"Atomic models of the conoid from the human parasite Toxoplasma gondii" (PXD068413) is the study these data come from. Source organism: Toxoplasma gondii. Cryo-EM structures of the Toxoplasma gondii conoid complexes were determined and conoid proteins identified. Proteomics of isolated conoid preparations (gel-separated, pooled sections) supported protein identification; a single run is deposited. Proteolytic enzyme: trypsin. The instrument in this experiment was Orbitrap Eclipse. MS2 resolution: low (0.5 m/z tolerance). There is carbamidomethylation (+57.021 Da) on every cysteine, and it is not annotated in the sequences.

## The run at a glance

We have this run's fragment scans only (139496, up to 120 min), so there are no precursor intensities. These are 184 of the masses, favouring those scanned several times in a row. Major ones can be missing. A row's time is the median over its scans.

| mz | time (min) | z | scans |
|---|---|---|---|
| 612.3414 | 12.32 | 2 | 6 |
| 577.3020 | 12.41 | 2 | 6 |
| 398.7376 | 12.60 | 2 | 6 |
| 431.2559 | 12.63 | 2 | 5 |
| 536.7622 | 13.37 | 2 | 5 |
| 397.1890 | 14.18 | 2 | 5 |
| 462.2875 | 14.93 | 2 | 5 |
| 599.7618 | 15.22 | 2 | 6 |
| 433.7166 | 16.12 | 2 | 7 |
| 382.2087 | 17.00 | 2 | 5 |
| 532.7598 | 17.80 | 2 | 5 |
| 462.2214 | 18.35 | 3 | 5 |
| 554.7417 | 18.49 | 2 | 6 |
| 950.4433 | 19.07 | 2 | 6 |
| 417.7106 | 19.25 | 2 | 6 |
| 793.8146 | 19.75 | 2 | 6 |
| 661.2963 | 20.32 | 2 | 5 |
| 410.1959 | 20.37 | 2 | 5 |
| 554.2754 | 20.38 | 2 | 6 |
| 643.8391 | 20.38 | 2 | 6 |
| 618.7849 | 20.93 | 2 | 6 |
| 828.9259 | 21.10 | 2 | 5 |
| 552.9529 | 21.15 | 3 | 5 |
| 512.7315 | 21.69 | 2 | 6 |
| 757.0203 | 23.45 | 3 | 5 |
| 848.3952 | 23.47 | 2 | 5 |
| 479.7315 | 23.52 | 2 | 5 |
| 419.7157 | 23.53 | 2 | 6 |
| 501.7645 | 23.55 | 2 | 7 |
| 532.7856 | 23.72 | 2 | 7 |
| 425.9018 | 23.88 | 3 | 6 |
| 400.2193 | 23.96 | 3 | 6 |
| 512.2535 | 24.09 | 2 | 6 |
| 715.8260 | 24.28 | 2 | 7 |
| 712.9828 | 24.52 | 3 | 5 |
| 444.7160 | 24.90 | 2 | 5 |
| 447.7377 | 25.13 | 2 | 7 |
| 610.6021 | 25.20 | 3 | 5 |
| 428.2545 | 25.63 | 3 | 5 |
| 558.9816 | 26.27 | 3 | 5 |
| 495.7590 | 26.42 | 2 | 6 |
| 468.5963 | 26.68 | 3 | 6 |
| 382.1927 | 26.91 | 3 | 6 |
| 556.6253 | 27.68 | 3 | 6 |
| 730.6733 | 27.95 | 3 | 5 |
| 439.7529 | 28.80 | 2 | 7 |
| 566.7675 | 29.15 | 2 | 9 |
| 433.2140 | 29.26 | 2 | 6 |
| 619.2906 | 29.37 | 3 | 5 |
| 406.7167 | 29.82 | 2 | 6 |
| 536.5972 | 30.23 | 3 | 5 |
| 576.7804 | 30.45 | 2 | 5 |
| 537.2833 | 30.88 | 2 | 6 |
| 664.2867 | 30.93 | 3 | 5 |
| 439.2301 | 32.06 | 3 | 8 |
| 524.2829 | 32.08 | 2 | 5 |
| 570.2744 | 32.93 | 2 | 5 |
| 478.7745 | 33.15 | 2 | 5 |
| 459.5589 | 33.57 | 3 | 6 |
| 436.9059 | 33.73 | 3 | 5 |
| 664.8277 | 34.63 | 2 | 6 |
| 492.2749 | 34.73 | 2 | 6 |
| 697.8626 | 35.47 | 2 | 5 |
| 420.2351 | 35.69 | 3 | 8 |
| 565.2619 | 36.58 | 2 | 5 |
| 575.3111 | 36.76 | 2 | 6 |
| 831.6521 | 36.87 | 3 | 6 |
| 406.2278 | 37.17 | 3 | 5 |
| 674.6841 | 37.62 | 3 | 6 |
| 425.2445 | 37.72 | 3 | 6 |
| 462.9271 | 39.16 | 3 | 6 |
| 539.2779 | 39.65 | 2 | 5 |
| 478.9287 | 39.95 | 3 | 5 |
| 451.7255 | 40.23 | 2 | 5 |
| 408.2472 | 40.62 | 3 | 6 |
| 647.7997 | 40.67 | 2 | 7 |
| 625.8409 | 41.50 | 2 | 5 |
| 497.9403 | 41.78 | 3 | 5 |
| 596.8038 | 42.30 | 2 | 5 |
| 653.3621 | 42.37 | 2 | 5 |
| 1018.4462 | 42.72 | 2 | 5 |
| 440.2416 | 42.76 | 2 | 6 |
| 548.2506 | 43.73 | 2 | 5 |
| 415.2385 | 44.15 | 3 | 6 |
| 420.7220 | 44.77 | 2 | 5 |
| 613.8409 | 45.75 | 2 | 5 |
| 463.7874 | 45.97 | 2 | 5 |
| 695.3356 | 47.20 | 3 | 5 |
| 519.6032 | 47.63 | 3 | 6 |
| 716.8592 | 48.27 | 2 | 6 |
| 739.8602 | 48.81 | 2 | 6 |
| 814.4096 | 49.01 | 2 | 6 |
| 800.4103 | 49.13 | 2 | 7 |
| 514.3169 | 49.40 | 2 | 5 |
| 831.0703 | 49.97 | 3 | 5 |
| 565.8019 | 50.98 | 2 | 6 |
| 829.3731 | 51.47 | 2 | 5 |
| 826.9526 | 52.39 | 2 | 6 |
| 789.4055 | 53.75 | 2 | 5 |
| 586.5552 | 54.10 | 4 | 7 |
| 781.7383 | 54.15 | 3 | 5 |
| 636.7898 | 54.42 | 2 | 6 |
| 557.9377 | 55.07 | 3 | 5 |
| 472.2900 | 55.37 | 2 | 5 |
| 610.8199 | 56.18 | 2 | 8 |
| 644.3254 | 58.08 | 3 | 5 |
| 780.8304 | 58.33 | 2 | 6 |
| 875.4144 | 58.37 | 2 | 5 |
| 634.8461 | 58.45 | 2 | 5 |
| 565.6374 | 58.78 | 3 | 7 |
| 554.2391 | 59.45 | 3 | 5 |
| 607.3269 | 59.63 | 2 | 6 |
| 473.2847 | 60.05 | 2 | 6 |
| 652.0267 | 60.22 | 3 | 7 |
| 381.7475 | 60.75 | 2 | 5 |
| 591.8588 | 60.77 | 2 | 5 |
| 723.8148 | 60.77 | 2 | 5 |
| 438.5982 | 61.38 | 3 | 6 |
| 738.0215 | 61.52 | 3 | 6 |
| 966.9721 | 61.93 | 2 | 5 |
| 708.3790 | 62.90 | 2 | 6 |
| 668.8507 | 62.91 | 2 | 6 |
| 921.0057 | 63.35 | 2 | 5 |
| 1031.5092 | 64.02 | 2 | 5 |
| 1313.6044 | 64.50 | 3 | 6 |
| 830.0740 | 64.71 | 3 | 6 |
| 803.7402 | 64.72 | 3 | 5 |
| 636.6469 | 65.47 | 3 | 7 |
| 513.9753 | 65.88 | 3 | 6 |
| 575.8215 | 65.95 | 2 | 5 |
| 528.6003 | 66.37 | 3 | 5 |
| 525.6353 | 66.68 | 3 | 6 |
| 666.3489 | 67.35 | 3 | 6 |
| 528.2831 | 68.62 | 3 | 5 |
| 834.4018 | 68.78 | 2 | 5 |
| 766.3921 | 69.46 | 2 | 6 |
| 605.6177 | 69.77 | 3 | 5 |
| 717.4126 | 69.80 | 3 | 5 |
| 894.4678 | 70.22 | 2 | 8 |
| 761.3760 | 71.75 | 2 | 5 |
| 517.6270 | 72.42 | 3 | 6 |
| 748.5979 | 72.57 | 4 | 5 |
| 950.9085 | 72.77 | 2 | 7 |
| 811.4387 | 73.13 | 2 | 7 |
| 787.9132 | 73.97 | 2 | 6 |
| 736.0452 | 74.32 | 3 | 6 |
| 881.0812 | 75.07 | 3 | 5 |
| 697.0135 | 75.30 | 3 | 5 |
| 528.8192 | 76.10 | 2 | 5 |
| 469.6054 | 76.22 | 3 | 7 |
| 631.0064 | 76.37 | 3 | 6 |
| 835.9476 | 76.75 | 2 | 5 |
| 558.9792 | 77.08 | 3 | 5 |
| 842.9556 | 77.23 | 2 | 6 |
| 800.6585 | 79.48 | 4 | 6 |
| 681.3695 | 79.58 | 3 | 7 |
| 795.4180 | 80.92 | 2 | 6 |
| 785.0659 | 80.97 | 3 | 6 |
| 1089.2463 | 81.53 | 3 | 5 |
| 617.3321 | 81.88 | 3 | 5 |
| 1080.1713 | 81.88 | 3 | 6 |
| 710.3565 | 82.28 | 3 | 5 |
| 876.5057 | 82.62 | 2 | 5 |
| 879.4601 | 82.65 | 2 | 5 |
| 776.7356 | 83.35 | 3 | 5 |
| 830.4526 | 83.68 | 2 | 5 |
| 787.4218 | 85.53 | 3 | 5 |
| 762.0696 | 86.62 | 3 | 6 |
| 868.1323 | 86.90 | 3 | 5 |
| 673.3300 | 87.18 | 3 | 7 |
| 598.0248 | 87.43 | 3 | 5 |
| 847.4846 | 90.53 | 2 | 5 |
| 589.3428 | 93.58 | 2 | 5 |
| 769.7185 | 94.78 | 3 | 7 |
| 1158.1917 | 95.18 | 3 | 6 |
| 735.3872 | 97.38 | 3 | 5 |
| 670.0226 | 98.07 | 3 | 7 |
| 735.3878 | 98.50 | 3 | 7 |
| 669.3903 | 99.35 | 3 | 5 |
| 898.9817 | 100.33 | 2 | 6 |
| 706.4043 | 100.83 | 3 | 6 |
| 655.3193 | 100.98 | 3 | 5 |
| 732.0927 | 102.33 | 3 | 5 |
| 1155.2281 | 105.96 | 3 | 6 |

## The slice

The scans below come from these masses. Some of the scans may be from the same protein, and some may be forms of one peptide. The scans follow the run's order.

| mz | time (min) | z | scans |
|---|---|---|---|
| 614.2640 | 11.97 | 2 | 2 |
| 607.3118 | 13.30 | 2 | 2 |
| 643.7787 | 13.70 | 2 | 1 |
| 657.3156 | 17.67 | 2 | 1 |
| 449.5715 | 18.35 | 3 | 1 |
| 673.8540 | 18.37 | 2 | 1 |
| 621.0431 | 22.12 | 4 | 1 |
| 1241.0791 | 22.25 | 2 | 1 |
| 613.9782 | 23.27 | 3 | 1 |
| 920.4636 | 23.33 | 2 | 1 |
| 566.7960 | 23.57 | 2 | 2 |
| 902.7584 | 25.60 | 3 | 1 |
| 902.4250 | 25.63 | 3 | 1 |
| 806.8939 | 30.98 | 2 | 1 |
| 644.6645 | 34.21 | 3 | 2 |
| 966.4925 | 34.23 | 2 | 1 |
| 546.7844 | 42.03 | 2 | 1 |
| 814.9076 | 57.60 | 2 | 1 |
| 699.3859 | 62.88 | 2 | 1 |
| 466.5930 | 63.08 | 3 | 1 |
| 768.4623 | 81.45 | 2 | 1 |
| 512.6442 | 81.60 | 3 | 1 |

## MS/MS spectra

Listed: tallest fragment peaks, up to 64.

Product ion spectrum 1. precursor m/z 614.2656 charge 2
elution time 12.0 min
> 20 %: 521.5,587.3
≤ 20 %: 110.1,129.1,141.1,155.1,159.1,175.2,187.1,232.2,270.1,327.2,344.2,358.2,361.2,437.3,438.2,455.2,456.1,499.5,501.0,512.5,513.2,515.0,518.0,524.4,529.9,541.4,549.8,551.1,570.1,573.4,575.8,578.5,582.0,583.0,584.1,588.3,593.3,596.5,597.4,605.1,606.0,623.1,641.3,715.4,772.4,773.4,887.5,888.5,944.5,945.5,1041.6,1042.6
Ranking:
#1 GEPGDGQPEEGR, probability 99%
Source protein: Uncharacterized protein (TGRH88_044230, A0A7J6K067)
Fragment assignments: [(159.1, "a(2)"), (175.2, "y(1)"), (187.1, "b(2)"), (232.2, "y(2)"), (344.2, "y(3)-NH3"), (361.2, "y(3)"), (438.2, "b(5)-H2O"), (513.2, "b(6)"), (521.5, "y(10)++"), (587.3, "y(5)"), (588.3, "y(5) isotope"), (641.3, "b(7)"), (772.4, "y(7)"), (773.4, "y(7) isotope"), (887.5, "y(8)"), (888.5, "y(8) isotope"), (944.5, "y(9)"), (945.5, "y(9) isotope"), (1041.6, "y(10)"), (1042.6, "y(10) isotope")]

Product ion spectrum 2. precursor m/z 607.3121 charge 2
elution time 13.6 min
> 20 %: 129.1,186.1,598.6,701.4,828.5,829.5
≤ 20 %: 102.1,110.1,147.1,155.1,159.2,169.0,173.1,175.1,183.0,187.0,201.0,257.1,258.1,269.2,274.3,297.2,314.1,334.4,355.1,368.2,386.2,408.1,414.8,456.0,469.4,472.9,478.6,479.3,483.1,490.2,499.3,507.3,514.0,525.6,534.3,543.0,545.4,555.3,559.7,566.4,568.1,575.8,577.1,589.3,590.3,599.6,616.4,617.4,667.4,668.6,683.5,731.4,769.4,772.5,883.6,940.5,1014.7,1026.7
Ranking:
#1 EAGKPDAAAEVR, probability 99%
Source protein: Uncharacterized protein (TGRH88_044230, A0A7J6K067)
Fragment assignments: [(102.1, "a(1)"), (173.1, "a(2)"), (175.1, "y(1)"), (201.0, "b(2)"), (258.1, "b(3)"), (274.3, "y(2)"), (368.2, "b(4)-H2O"), (414.8, "y(8)++"), (543.0, "y(11)++"), (545.4, "y(5)"), (598.6, "precursor-H2O++"), (616.4, "y(6)"), (617.4, "y(6) isotope"), (731.4, "y(7)"), (828.5, "y(8)"), (829.5, "y(8) isotope"), (940.5, "b(10)")]

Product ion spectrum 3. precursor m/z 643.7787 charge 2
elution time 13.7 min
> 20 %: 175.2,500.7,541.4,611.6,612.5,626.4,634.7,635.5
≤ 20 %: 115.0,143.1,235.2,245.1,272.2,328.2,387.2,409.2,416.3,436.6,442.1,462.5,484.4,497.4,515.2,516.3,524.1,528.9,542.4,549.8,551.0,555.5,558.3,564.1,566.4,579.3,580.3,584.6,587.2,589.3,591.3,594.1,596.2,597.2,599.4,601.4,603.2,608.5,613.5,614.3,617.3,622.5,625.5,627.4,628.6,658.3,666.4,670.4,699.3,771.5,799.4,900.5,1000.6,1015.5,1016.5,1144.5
Ranking:
#1 AAEDTEEGPPDR, probability 99%
Source protein: Uncharacterized protein (TGRH88_044230, A0A7J6K067)
Fragment assignments: [(115.0, "a(2)"), (143.1, "b(2)"), (175.2, "y(1)"), (272.2, "b(3)"), (484.4, "y(4)"), (541.4, "y(5)"), (542.4, "y(5) isotope"), (589.3, "a(6)"), (608.5, "y(11)++"), (617.3, "b(6)"), (634.7, "precursor-H2O++"), (670.4, "y(6)"), (799.4, "y(7)"), (900.5, "y(8)"), (1015.5, "y(9)"), (1016.5, "y(9) isotope"), (1144.5, "y(10)")]

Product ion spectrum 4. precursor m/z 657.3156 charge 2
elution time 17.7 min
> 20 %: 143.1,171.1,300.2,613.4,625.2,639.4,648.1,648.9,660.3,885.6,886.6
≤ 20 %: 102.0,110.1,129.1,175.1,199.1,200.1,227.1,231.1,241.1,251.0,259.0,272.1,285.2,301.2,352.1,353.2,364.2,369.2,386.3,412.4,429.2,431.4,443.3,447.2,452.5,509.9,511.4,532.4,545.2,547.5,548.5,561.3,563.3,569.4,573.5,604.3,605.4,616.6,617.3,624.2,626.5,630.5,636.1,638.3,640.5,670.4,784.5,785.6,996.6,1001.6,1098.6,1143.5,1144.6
Ranking:
#1 AVEEPEPDSAAAK, probability 65%
Source protein: Uncharacterized protein (TGRH88_044230, A0A7J6K067), if the peptide is right
Fragment assignments: [(129.1, "y(1)-H2O"), (143.1, "a(2)"), (171.1, "b(2)"), (272.1, "a(3) or y(3)-NH3"), (300.2, "b(3)"), (429.2, "b(4)"), (443.3, "y(9)++"), (447.2, "y(5)"), (648.1, "precursor-H2O++"), (885.6, "y(9)"), (886.6, "y(9) isotope"), (1143.5, "y(11)")]

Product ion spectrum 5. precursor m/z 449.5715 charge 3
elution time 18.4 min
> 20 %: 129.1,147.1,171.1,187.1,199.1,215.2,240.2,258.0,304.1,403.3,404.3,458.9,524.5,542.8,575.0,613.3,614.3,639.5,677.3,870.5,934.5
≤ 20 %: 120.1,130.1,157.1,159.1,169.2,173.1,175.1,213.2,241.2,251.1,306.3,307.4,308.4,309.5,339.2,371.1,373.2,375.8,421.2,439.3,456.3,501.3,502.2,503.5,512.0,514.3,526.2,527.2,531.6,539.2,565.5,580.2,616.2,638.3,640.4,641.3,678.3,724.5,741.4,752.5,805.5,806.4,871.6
Ranking:
#1 VVTLEKPM[Oxidation]EER, probability 99%
Source protein: Uncharacterized protein (TGRH88_044230, A0A7J6K067)
Fragment assignments: [(157.1, "y(1)-H2O"), (171.1, "a(2)"), (175.1, "y(1)"), (199.1, "b(2)"), (304.1, "y(2)"), (339.2, "y(5)++"), (403.3, "y(6)++"), (458.9, "y(7)-H2O++"), (524.5, "y(8)++"), (575.0, "y(9)++"), (580.2, "y(4)"), (677.3, "y(5)"), (678.3, "y(5) isotope"), (805.5, "y(6)"), (934.5, "y(7)")]

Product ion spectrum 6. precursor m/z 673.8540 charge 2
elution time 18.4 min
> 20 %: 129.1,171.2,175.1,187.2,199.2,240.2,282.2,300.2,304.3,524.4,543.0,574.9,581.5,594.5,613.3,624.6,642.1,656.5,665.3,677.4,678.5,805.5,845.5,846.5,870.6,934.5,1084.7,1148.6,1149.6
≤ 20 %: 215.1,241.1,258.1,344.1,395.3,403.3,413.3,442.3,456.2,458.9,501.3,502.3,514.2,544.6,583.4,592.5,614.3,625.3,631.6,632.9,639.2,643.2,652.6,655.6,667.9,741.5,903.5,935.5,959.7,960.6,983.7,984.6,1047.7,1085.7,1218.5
Same neutral mass as scan 5, in a different charge state and at about the same time. Shared peaks include that scan's b(2), y(1), y(2), y(5), y(6), y(6)++, y(7) and y(9)++.
Ranking:
#1 VVTLEKPM[Oxidation]EER, probability 99%
Source protein: Uncharacterized protein (TGRH88_044230, A0A7J6K067)
Fragment assignments: [(171.2, "a(2)"), (175.1, "y(1)"), (199.2, "b(2)"), (282.2, "b(3)-H2O"), (300.2, "b(3)"), (304.3, "y(2)"), (395.3, "b(4)-H2O"), (403.3, "y(6)++"), (413.3, "b(4)"), (524.4, "y(8)++ or b(5)-H2O"), (574.9, "y(9)++"), (624.6, "y(10)++"), (665.3, "precursor-H2O++"), (677.4, "y(5)"), (678.5, "y(5) isotope"), (805.5, "y(6)"), (934.5, "y(7)"), (935.5, "y(7) isotope"), (1047.7, "y(8)"), (1148.6, "y(9)"), (1149.6, "y(9) isotope")]

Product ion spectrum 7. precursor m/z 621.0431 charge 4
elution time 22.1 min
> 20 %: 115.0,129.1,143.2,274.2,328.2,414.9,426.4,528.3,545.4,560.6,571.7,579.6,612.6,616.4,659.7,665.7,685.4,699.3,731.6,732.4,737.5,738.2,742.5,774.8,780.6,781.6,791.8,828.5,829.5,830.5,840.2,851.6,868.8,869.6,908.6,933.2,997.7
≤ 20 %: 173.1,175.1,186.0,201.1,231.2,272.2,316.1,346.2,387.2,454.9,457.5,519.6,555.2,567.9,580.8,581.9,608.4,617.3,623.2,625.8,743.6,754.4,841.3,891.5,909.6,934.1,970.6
Compared with scan 3, the neutral mass is about 1194.60 Da heavier. The peaks in common include scan 3's b(2), b(3) and y(1).
Ranking:
#1 AAEDTEEGPPDREAGKPDAAAEVR, probability 99%
Source protein: Uncharacterized protein (TGRH88_044230, A0A7J6K067)
Fragment assignments: [(115.0, "a(2)"), (143.2, "b(2)"), (175.1, "y(1)"), (272.2, "b(3)"), (274.2, "y(2)"), (387.2, "b(4)"), (414.9, "y(8)++"), (528.3, "y(15)+++ or y(5)-NH3"), (545.4, "y(5)"), (560.6, "y(16)+++"), (579.6, "y(17)+++"), (616.4, "y(6)"), (625.8, "b(12)-H2O++"), (665.7, "y(19)+++"), (685.4, "y(13)++"), (699.3, "b(13)++ or y(20)+++"), (754.4, "b(15)-H2O++"), (780.6, "y(22)+++"), (791.8, "y(15)++"), (828.5, "y(8)"), (829.5, "y(8) isotope"), (840.2, "y(16)++"), (868.8, "y(17)++"), (933.2, "y(18)++"), (997.7, "y(19)++")]

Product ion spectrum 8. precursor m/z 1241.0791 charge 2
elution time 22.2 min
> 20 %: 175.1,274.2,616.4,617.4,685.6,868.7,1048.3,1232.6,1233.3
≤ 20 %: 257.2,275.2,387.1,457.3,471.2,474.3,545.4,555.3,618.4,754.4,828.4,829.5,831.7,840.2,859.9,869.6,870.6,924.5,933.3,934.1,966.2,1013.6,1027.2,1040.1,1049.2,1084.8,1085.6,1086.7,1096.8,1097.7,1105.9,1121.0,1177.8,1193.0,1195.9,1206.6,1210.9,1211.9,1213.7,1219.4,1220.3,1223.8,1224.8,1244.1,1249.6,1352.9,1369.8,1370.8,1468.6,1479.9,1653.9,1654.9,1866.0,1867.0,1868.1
The same neutral mass as scan 7, in a different charge state and at about the same time. The peaks in common include scan 7's y(2), y(5), y(6), y(8), y(13)++, y(16)++, y(17)++ and y(18)++.
Ranking:
#1 AAEDTEEGPPDREAGKPDAAAEVR, probability 99%
Source protein: Uncharacterized protein (TGRH88_044230, A0A7J6K067)
Fragment assignments: [(175.1, "y(1)"), (257.2, "y(2)-NH3"), (274.2, "y(2)"), (387.1, "b(4)"), (457.3, "y(4)-NH3"), (474.3, "y(4)"), (545.4, "y(5)"), (616.4, "y(6)"), (685.6, "y(13)++"), (828.4, "y(8)"), (829.5, "y(8) isotope"), (840.2, "y(16)++"), (868.7, "y(17)++"), (933.3, "y(18)++"), (1013.6, "y(10)"), (1040.1, "b(21)++"), (1048.3, "y(20)++"), (1084.8, "y(11)"), (1085.6, "y(11) isotope"), (1105.9, "y(21)++"), (1213.7, "y(12)"), (1232.6, "precursor-H2O++"), (1352.9, "y(13)-NH3"), (1369.8, "y(13)"), (1370.8, "y(13) isotope"), (1468.6, "b(14)"), (1653.9, "b(16)"), (1654.9, "b(16) isotope"), (1866.0, "b(18)"), (1867.0, "b(18) isotope")]

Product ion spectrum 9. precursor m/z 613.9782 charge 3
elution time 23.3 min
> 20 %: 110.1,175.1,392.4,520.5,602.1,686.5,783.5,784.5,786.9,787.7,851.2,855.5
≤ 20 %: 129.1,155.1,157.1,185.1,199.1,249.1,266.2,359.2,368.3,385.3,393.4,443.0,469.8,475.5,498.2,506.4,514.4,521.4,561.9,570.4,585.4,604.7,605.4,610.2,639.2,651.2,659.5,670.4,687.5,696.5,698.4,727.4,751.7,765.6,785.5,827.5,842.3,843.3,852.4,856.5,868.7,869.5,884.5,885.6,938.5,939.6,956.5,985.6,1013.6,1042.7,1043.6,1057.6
Ranking:
#1 AREPSEGGATTPTAEPLR, probability 99%
Source protein: Uncharacterized protein (TGRH88_044230, A0A7J6K067)
Fragment assignments: [(175.1, "y(1)"), (368.3, "y(3)-NH3"), (385.3, "y(3)"), (392.4, "y(7)++"), (443.0, "y(8)++"), (469.8, "b(10)-H2O++"), (514.4, "y(4)"), (585.4, "y(5)"), (670.4, "b(6)"), (686.5, "y(6)"), (687.5, "y(6) isotope"), (727.4, "b(7)"), (765.6, "y(7)-H2O"), (783.5, "y(7)"), (855.5, "b(9)"), (856.5, "b(9) isotope"), (884.5, "y(8)"), (885.6, "y(8) isotope"), (938.5, "b(10)-H2O"), (939.6, "b(10)-H2O isotope"), (956.5, "b(10)"), (985.6, "y(9)"), (1057.6, "b(11)")]

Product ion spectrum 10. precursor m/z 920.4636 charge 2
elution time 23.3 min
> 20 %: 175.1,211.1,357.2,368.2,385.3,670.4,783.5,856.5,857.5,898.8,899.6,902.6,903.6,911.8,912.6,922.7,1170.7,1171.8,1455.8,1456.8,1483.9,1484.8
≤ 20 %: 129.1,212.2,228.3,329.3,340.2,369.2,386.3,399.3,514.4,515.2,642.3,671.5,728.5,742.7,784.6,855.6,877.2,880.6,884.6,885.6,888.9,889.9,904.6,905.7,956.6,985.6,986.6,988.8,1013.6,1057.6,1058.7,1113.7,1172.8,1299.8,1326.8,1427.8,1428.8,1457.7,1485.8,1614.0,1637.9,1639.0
The same neutral mass as scan 9, in a different charge state and at about the same time. Shared peaks include scan 9's b(10), b(11), y(1), y(3), y(4), y(7), y(8) and y(9).
Ranking:
#1 AREPSEGGATTPTAEPLR, probability 99%
Source protein: Uncharacterized protein (TGRH88_044230, A0A7J6K067)
Fragment assignments: [(175.1, "y(1)"), (211.1, "b(2)-NH3"), (228.3, "b(2)"), (329.3, "a(3)"), (340.2, "b(3)-NH3"), (357.2, "b(3)"), (385.3, "y(3)"), (386.3, "y(3) isotope"), (514.4, "y(4)"), (642.3, "a(6)"), (670.4, "b(6)"), (671.5, "b(6) isotope"), (728.5, "b(15)++"), (742.7, "y(15)++"), (783.5, "y(7)"), (855.6, "b(9)"), (884.6, "y(8)"), (911.8, "precursor-H2O++"), (956.6, "b(10)"), (985.6, "y(9)"), (986.6, "y(9) isotope"), (1057.6, "b(11)"), (1058.7, "b(11) isotope"), (1113.7, "y(11)"), (1170.7, "y(12)"), (1171.8, "y(12) isotope"), (1299.8, "y(13)"), (1326.8, "b(14)"), (1455.8, "b(15)"), (1456.8, "b(15) isotope"), (1483.9, "y(15)"), (1484.8, "y(15) isotope"), (1637.9, "a(17)")]

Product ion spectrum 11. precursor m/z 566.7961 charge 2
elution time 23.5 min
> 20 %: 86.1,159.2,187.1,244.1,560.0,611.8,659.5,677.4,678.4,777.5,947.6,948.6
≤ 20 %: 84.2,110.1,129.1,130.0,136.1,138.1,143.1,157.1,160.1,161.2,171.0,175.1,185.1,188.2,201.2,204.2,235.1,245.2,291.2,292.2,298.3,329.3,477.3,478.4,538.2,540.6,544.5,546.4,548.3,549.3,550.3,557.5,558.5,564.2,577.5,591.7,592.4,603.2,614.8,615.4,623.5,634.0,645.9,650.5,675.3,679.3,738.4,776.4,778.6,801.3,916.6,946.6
Ranking:
#1 SVGLVEAGESGK, probability 99%
Source protein: Uncharacterized protein (TGRH88_044230, A0A7J6K067)
Fragment assignments: [(86.1, "Imm-L/I"), (129.1, "y(1)-H2O"), (159.2, "a(2)"), (187.1, "b(2)"), (204.2, "y(2)"), (244.1, "b(3)"), (291.2, "y(3)"), (329.3, "a(4)"), (477.3, "y(5)"), (548.3, "y(6)"), (677.4, "y(7)"), (776.4, "y(8)"), (946.6, "y(10)")]

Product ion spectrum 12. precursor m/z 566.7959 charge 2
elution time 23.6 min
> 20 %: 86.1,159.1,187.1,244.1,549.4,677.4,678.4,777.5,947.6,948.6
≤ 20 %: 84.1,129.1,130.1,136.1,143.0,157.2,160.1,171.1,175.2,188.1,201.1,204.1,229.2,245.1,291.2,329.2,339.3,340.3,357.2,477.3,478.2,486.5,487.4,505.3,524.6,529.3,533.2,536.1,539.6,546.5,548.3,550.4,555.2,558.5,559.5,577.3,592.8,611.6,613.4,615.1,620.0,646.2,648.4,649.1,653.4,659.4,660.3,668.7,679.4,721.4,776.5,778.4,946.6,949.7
Same precursor as scan 11 and at about the same time. Shared peaks include scan 11's b(3), y(2), y(3), y(5), y(6), y(7), y(8) and y(10).
Ranking:
#1 SVGLVEAGESGK, probability 99%
Source protein: Uncharacterized protein (TGRH88_044230, A0A7J6K067)
Fragment assignments: [(86.1, "Imm-L/I"), (129.1, "y(1)-H2O"), (159.1, "a(2)"), (187.1, "b(2)"), (204.1, "y(2)"), (244.1, "b(3)"), (291.2, "y(3)"), (329.2, "a(4)"), (339.3, "b(4)-H2O"), (357.2, "b(4)"), (477.3, "y(5)"), (548.3, "y(6)"), (659.4, "y(7)-H2O"), (677.4, "y(7)"), (776.5, "y(8)"), (946.6, "y(10)")]

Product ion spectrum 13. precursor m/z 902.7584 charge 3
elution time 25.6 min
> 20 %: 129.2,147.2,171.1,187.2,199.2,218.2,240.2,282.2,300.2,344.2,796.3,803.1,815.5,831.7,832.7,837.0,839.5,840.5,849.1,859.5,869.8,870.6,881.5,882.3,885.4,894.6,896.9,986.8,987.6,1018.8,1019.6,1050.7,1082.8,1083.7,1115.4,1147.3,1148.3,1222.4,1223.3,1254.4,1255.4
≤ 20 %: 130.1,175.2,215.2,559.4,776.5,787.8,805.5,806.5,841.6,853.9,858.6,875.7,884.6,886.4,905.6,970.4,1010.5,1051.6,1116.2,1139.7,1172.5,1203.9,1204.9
Ranking:
#1 VVTLEKPM[Oxidation]EERQDDDVSQNEEAK picked at isotope +1, probability 75%
#2 VVTLEKPM[Oxidation]EERQDDDVSQN[Deamidated]EEAK, probability 15%
#3 VVTLEKPM[Oxidation]EERQ[Deamidated]DDDVSQNEEAK, probability 5%
Source protein: Uncharacterized protein (TGRH88_044230, A0A7J6K067)
Fragment assignments (top candidate): [(129.2, "y(1)-H2O"), (147.2, "y(1)"), (171.1, "a(2)"), (199.2, "b(2)"), (218.2, "y(2)"), (282.2, "b(3)-H2O"), (300.2, "b(3)"), (805.5, "y(7)"), (853.9, "b(22)+++"), (869.8, "y(22)+++"), (1018.8, "y(17)++"), (1082.8, "y(18)++"), (1115.4, "b(19)++"), (1147.3, "y(19)++"), (1172.5, "b(10)"), (1203.9, "y(20)++"), (1254.4, "y(21)++")]

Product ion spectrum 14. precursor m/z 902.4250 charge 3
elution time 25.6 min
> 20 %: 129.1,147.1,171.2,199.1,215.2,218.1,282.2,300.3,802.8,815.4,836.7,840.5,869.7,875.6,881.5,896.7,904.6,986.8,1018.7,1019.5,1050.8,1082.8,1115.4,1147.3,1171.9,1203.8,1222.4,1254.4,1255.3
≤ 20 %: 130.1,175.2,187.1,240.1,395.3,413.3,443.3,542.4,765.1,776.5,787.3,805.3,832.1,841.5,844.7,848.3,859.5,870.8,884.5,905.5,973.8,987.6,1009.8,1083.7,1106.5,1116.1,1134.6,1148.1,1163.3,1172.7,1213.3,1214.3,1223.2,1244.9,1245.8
Compared with scan 6, the neutral mass is about 1358.56 Da heavier. Shared peaks include that scan's b(2), b(3) and b(4). Shifted by that mass, divided by the ion's charge: scan 6's y(6)++ to 1082.8 (y(18)++ here), y(9)++ to 1254.4 (y(21)++ here).
Ranking:
#1 VVTLEKPM[Oxidation]EERQDDDVSQNEEAK, probability 99%
Source protein: Uncharacterized protein (TGRH88_044230, A0A7J6K067)
Fragment assignments: [(129.1, "y(1)-H2O"), (147.1, "y(1)"), (171.2, "a(2)"), (199.1, "b(2)"), (218.1, "y(2)"), (282.2, "b(3)-H2O"), (300.3, "b(3)"), (395.3, "b(4)-H2O"), (413.3, "b(4)"), (542.4, "b(5)"), (765.1, "y(19)+++"), (802.8, "y(20)+++"), (805.3, "y(7)"), (832.1, "y(14)++"), (836.7, "y(21)+++"), (869.7, "y(22)+++"), (904.6, "y(8)"), (905.5, "y(8) isotope"), (1018.7, "y(17)++"), (1019.5, "y(9)"), (1082.8, "y(18)++"), (1115.4, "b(19)++"), (1134.6, "y(10)"), (1147.3, "y(19)++"), (1203.8, "y(20)++"), (1244.9, "b(21)++"), (1254.4, "y(21)++")]

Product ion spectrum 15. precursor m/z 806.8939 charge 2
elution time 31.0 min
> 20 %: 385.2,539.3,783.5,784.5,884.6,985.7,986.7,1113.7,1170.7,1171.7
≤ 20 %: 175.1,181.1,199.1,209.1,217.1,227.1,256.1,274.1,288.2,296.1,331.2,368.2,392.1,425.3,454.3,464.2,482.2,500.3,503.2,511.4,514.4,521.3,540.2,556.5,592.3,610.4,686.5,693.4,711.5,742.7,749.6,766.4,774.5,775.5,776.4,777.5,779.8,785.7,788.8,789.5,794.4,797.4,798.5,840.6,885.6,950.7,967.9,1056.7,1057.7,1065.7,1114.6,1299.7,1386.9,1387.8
Against scan 10, the neutral mass is about 227.14 Da lighter. Shared peaks include that scan's y(4), y(7), y(8), y(9), y(11), y(12), y(13) and y(15)++.
Ranking:
#1 EPSEGGATTPTAEPLR, probability 99%
Source protein: Uncharacterized protein (TGRH88_044230, A0A7J6K067)
Fragment assignments: [(175.1, "y(1)"), (199.1, "a(2)"), (209.1, "b(2)-H2O"), (227.1, "b(2)"), (288.2, "y(2)"), (296.1, "b(3)-H2O"), (368.2, "y(3)-NH3"), (385.2, "y(3)"), (425.3, "b(4)-H2O"), (482.2, "b(5)-H2O"), (500.3, "b(5)"), (514.4, "y(4)"), (539.3, "b(6)-H2O"), (540.2, "b(6)-H2O isotope"), (610.4, "b(7)-H2O"), (686.5, "y(6)"), (711.5, "b(8)-H2O"), (742.7, "y(15)++"), (766.4, "y(7)-NH3"), (783.5, "y(7)"), (784.5, "y(7) isotope"), (884.6, "y(8)"), (885.6, "y(8) isotope"), (985.7, "y(9)"), (986.7, "y(9) isotope"), (1056.7, "y(10)"), (1057.7, "y(10) isotope"), (1113.7, "y(11)"), (1114.6, "y(11) isotope"), (1170.7, "y(12)"), (1171.7, "y(12) isotope"), (1299.7, "y(13)"), (1386.9, "y(14)"), (1387.8, "y(14) isotope")]

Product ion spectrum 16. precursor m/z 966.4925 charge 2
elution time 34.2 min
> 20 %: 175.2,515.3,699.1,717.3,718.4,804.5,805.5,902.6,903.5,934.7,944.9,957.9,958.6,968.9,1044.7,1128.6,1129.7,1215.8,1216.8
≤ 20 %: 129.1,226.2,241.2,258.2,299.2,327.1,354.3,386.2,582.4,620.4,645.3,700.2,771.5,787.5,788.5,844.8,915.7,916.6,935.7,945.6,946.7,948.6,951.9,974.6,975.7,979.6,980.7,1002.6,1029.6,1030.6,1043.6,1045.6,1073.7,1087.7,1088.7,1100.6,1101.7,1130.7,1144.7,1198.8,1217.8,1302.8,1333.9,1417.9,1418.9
Ranking:
#1 TRQESDQLAVPSATSVSR, probability 99%
Source protein: Uncharacterized protein (TGRH88_044230, A0A7J6K067)
Fragment assignments: [(175.2, "y(1)"), (241.2, "b(2)-NH3"), (258.2, "b(2)"), (386.2, "b(3)"), (515.3, "b(4)"), (620.4, "y(6)"), (717.3, "b(6)"), (718.4, "b(6) isotope"), (787.5, "y(8)-NH3"), (788.5, "y(8)-NH3 isotope"), (804.5, "y(8)"), (805.5, "y(8) isotope"), (903.5, "y(9)"), (957.9, "precursor-H2O++"), (974.6, "y(10)"), (1029.6, "b(9)"), (1030.6, "b(9) isotope"), (1087.7, "y(11)"), (1088.7, "y(11) isotope"), (1100.6, "a(10)"), (1128.6, "b(10)"), (1129.7, "b(10) isotope"), (1215.8, "y(12)"), (1216.8, "y(12) isotope"), (1417.9, "y(14)"), (1418.9, "y(14) isotope")]

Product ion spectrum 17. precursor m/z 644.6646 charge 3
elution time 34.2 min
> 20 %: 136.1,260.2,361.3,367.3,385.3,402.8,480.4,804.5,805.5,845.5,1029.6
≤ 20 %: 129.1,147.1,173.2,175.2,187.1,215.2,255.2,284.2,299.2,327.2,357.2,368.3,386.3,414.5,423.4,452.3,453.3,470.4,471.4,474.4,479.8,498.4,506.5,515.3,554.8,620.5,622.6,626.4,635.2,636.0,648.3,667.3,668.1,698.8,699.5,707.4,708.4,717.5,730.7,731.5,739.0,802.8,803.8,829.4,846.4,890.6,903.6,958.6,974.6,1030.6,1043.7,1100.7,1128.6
The same neutral mass as scan 16, at another charge and at about the same time. Shared peaks include that scan's b(6), b(9), b(10), y(1), y(6), y(8), y(9) and y(10).
Ranking:
#1 TRQESDQLAVPSATSVSR, probability 99%
Source protein: Uncharacterized protein (TGRH88_044230, A0A7J6K067)
Fragment assignments: [(175.2, "y(1)"), (361.3, "y(3)"), (386.3, "b(3)"), (402.8, "y(8)++"), (423.4, "b(7)++"), (452.3, "y(9)++"), (479.8, "b(8)++"), (506.5, "b(9)-H2O++"), (515.3, "b(4) or b(9)++"), (620.5, "y(6)"), (707.4, "y(7)"), (708.4, "y(7) isotope"), (717.5, "b(6)"), (804.5, "y(8)"), (805.5, "y(8) isotope"), (845.5, "b(7)"), (846.4, "b(7) isotope"), (903.6, "y(9)"), (958.6, "b(8)"), (974.6, "y(10)"), (1029.6, "b(9)"), (1030.6, "b(9) isotope"), (1128.6, "b(10)")]

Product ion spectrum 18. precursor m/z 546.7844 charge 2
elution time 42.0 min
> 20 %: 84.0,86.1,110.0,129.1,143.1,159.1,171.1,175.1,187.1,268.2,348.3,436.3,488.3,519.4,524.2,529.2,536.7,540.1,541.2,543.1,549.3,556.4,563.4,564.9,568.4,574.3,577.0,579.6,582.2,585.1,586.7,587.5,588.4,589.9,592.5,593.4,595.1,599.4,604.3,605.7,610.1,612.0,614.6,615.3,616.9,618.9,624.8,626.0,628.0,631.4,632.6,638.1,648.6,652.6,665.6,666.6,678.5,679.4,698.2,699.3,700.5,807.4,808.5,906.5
Ranking:
#1 VSVEELAM[Oxidation]AK, probability 90%
Source protein: Uncharacterized protein (TGRH88_044230, A0A7J6K067)
Fragment assignments: [(86.1, "Imm-L/I"), (129.1, "y(1)-H2O"), (159.1, "a(2)"), (187.1, "b(2)"), (268.2, "b(3)-H2O"), (348.3, "y(3)-NH3"), (436.3, "y(4)"), (488.3, "y(9)-H2O++"), (549.3, "y(5)"), (678.5, "y(6)"), (679.4, "y(6) isotope"), (807.4, "y(7)"), (808.5, "y(7) isotope"), (906.5, "y(8)")]

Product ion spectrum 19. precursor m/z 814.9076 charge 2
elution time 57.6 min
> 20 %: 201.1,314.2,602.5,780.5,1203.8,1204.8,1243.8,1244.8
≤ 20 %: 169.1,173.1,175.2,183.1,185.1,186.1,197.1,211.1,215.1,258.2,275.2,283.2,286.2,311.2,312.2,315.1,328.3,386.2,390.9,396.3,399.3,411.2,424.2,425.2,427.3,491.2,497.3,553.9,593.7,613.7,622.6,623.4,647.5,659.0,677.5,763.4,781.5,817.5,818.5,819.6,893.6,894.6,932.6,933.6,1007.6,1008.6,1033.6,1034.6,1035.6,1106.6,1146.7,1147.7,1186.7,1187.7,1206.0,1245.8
Ranking:
#1 AEGQPLTDGLGVCGVR, probability 99%
Source protein: Uncharacterized protein (TGRH88_044230, A0A7J6K067)
Fragment assignments: [(173.1, "a(2)"), (175.2, "y(1)"), (183.1, "b(2)-H2O"), (201.1, "b(2)"), (258.2, "b(3)"), (386.2, "b(4)"), (491.2, "y(4)"), (622.6, "y(12)++"), (647.5, "y(6)"), (817.5, "y(8)"), (818.5, "y(8) isotope"), (932.6, "y(9)"), (933.6, "y(9) isotope"), (1033.6, "y(10)"), (1034.6, "y(10) isotope"), (1146.7, "y(11)"), (1147.7, "y(11) isotope"), (1243.8, "y(12)")]

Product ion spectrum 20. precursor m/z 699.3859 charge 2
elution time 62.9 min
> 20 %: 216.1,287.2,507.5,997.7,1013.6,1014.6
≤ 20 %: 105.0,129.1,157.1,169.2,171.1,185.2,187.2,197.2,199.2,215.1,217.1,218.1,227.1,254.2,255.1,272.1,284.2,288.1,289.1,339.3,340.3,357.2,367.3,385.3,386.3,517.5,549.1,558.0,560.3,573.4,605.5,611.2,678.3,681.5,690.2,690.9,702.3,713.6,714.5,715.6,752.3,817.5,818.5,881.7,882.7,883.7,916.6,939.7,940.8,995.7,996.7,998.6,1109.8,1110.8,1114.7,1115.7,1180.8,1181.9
Ranking:
#1 LGLTPVDETSIPR, probability 99%
Source protein: Uncharacterized protein (TGRH88_044230, A0A7J6K067)
Fragment assignments: [(157.1, "y(1)-H2O"), (171.1, "b(2)"), (254.2, "y(2)-H2O"), (272.1, "y(2)"), (284.2, "b(3)"), (357.2, "a(4)"), (367.3, "b(4)-H2O or y(3)-H2O"), (385.3, "b(4) or y(3)"), (507.5, "y(9)++"), (558.0, "y(10)++"), (573.4, "y(5)"), (702.3, "y(6)"), (817.5, "y(7)"), (818.5, "y(7) isotope"), (916.6, "y(8)"), (1013.6, "y(9)"), (1014.6, "y(9) isotope"), (1114.7, "y(10)"), (1115.7, "y(10) isotope")]

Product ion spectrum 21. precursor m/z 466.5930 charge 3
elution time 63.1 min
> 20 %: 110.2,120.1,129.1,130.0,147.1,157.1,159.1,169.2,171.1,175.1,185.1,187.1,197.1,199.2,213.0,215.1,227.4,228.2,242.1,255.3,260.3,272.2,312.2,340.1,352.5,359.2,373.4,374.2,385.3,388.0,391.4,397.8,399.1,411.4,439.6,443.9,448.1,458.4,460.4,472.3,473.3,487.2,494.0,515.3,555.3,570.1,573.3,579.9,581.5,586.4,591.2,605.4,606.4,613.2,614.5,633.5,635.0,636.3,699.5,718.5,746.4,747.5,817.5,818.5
The same neutral mass as scan 20, in a different charge state and at about the same time. Shared peaks include scan 20's b(2), y(2) and y(5).
Ranking:
#1 LGLTPVDETSIPR, probability 99%
Source protein: Uncharacterized protein (TGRH88_044230, A0A7J6K067)
Fragment assignments: [(157.1, "y(1)-H2O"), (171.1, "b(2)"), (175.1, "y(1)"), (272.2, "y(2)"), (385.3, "y(3) or b(4)"), (472.3, "y(4)"), (573.3, "y(5)"), (605.4, "y(11)-H2O++"), (614.5, "y(11)++")]

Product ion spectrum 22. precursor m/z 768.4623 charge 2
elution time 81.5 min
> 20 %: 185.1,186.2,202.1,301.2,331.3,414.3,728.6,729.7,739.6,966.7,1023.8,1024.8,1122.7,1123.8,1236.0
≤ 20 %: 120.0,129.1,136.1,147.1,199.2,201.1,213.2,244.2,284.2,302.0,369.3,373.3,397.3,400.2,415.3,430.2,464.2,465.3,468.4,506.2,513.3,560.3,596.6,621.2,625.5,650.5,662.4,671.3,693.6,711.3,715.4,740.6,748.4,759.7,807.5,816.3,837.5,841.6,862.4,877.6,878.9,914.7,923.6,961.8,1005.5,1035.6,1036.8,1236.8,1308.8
Ranking:
#1 SNVLVGNLPVLVSPK, probability 99%
Source protein: Uncharacterized protein (TGRH88_044230, A0A7J6K067)
Fragment assignments: [(129.1, "y(1)-H2O"), (147.1, "y(1)"), (185.1, "b(2)-NH3"), (202.1, "b(2)"), (244.2, "y(2)"), (284.2, "b(3)-NH3"), (301.2, "b(3)"), (331.3, "y(3)"), (397.3, "b(4)-NH3"), (414.3, "b(4)"), (415.3, "b(4) isotope"), (430.2, "y(4)"), (513.3, "b(5)"), (625.5, "y(6)-NH3"), (739.6, "y(7)"), (740.6, "y(7) isotope"), (759.7, "precursor-H2O++"), (877.6, "b(9)-NH3"), (966.7, "y(9)"), (1023.8, "y(10)"), (1024.8, "y(10) isotope"), (1122.7, "y(11)"), (1123.8, "y(11) isotope"), (1236.0, "y(12)"), (1236.8, "y(12) isotope")]

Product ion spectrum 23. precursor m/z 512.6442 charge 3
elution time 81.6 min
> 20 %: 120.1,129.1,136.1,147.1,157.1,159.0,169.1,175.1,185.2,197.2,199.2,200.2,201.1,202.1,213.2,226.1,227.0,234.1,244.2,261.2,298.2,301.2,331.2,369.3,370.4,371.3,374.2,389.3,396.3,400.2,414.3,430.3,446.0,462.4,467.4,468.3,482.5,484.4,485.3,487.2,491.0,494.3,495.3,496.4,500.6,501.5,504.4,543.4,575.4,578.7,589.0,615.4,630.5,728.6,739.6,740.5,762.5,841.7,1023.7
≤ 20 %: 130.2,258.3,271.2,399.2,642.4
The same neutral mass as scan 22, at another charge and at about the same time. Shared peaks include scan 22's b(3), b(4), y(1), y(2), y(3), y(4), y(7) and y(10).
Ranking:
#1 SNVLVGNLPVLVSPK, probability 99%
Source protein: Uncharacterized protein (TGRH88_044230, A0A7J6K067)
Fragment assignments: [(129.1, "y(1)-H2O"), (147.1, "y(1)"), (202.1, "b(2)"), (244.2, "y(2)"), (301.2, "b(3)"), (331.2, "y(3)"), (370.4, "y(7)++"), (396.3, "b(4)-H2O"), (399.2, "b(8)++"), (414.3, "b(4)"), (430.3, "y(4)"), (495.3, "b(5)-H2O"), (496.4, "b(5)-NH3"), (543.4, "y(5)"), (642.4, "y(6)"), (739.6, "y(7)"), (740.5, "y(7) isotope"), (1023.7, "y(10)")]

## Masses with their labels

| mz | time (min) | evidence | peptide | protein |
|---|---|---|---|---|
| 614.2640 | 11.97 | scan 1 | GEPGDGQPEEGR | Uncharacterized protein (A0A7J6K067) |
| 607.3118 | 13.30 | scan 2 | EAGKPDAAAEVR | Uncharacterized protein (A0A7J6K067) |
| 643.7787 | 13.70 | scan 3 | AAEDTEEGPPDR | Uncharacterized protein (A0A7J6K067) |
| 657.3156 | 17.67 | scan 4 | AVEEPEPDSAAAK (uncertain) | Uncharacterized protein (A0A7J6K067), if the peptide is right |
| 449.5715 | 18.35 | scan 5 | VVTLEKPM[Oxidation]EER | Uncharacterized protein (A0A7J6K067) |
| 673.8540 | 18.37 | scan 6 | VVTLEKPM[Oxidation]EER | Uncharacterized protein (A0A7J6K067) |
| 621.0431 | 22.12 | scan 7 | AAEDTEEGPPDREAGKPDAAAEVR | Uncharacterized protein (A0A7J6K067) |
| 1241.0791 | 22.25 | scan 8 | AAEDTEEGPPDREAGKPDAAAEVR | Uncharacterized protein (A0A7J6K067) |
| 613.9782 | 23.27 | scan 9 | AREPSEGGATTPTAEPLR | Uncharacterized protein (A0A7J6K067) |
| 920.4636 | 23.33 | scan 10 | AREPSEGGATTPTAEPLR | Uncharacterized protein (A0A7J6K067) |
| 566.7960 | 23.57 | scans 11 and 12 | SVGLVEAGESGK | Uncharacterized protein (A0A7J6K067) |
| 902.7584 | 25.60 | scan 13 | VVTLEKPM[Oxidation]EERQDDDVSQNEEAK picked at isotope +1 (uncertain) | Uncharacterized protein (A0A7J6K067) |
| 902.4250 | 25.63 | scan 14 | VVTLEKPM[Oxidation]EERQDDDVSQNEEAK | Uncharacterized protein (A0A7J6K067) |
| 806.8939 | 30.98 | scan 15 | EPSEGGATTPTAEPLR | Uncharacterized protein (A0A7J6K067) |
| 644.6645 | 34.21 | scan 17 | TRQESDQLAVPSATSVSR | Uncharacterized protein (A0A7J6K067) |
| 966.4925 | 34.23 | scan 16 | TRQESDQLAVPSATSVSR | Uncharacterized protein (A0A7J6K067) |
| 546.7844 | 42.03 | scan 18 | VSVEELAM[Oxidation]AK | Uncharacterized protein (A0A7J6K067) |
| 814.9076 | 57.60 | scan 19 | AEGQPLTDGLGVCGVR | Uncharacterized protein (A0A7J6K067) |
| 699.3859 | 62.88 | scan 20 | LGLTPVDETSIPR | Uncharacterized protein (A0A7J6K067) |
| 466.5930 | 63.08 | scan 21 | LGLTPVDETSIPR | Uncharacterized protein (A0A7J6K067) |
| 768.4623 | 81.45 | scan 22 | SNVLVGNLPVLVSPK | Uncharacterized protein (A0A7J6K067) |
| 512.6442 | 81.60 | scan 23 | SNVLVGNLPVLVSPK | Uncharacterized protein (A0A7J6K067) |

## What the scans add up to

- Scans 1, 2, 3, 5, 6, 7, 8, 9, 10, 11, 12, 13, 14, 15, 16, 17, 18, 19, 20, 21, 22 and 23: 14 peptides of Uncharacterized protein (TGRH88_044230, A0A7J6K067). These scans cover residues 4144-4155, 4576-4611, 4704-4744, 4750-4764, 4767-4776, 4779-4791, 4802-4817 and 4923-4940 of its 7031 residues. Scan 4 may belong here too.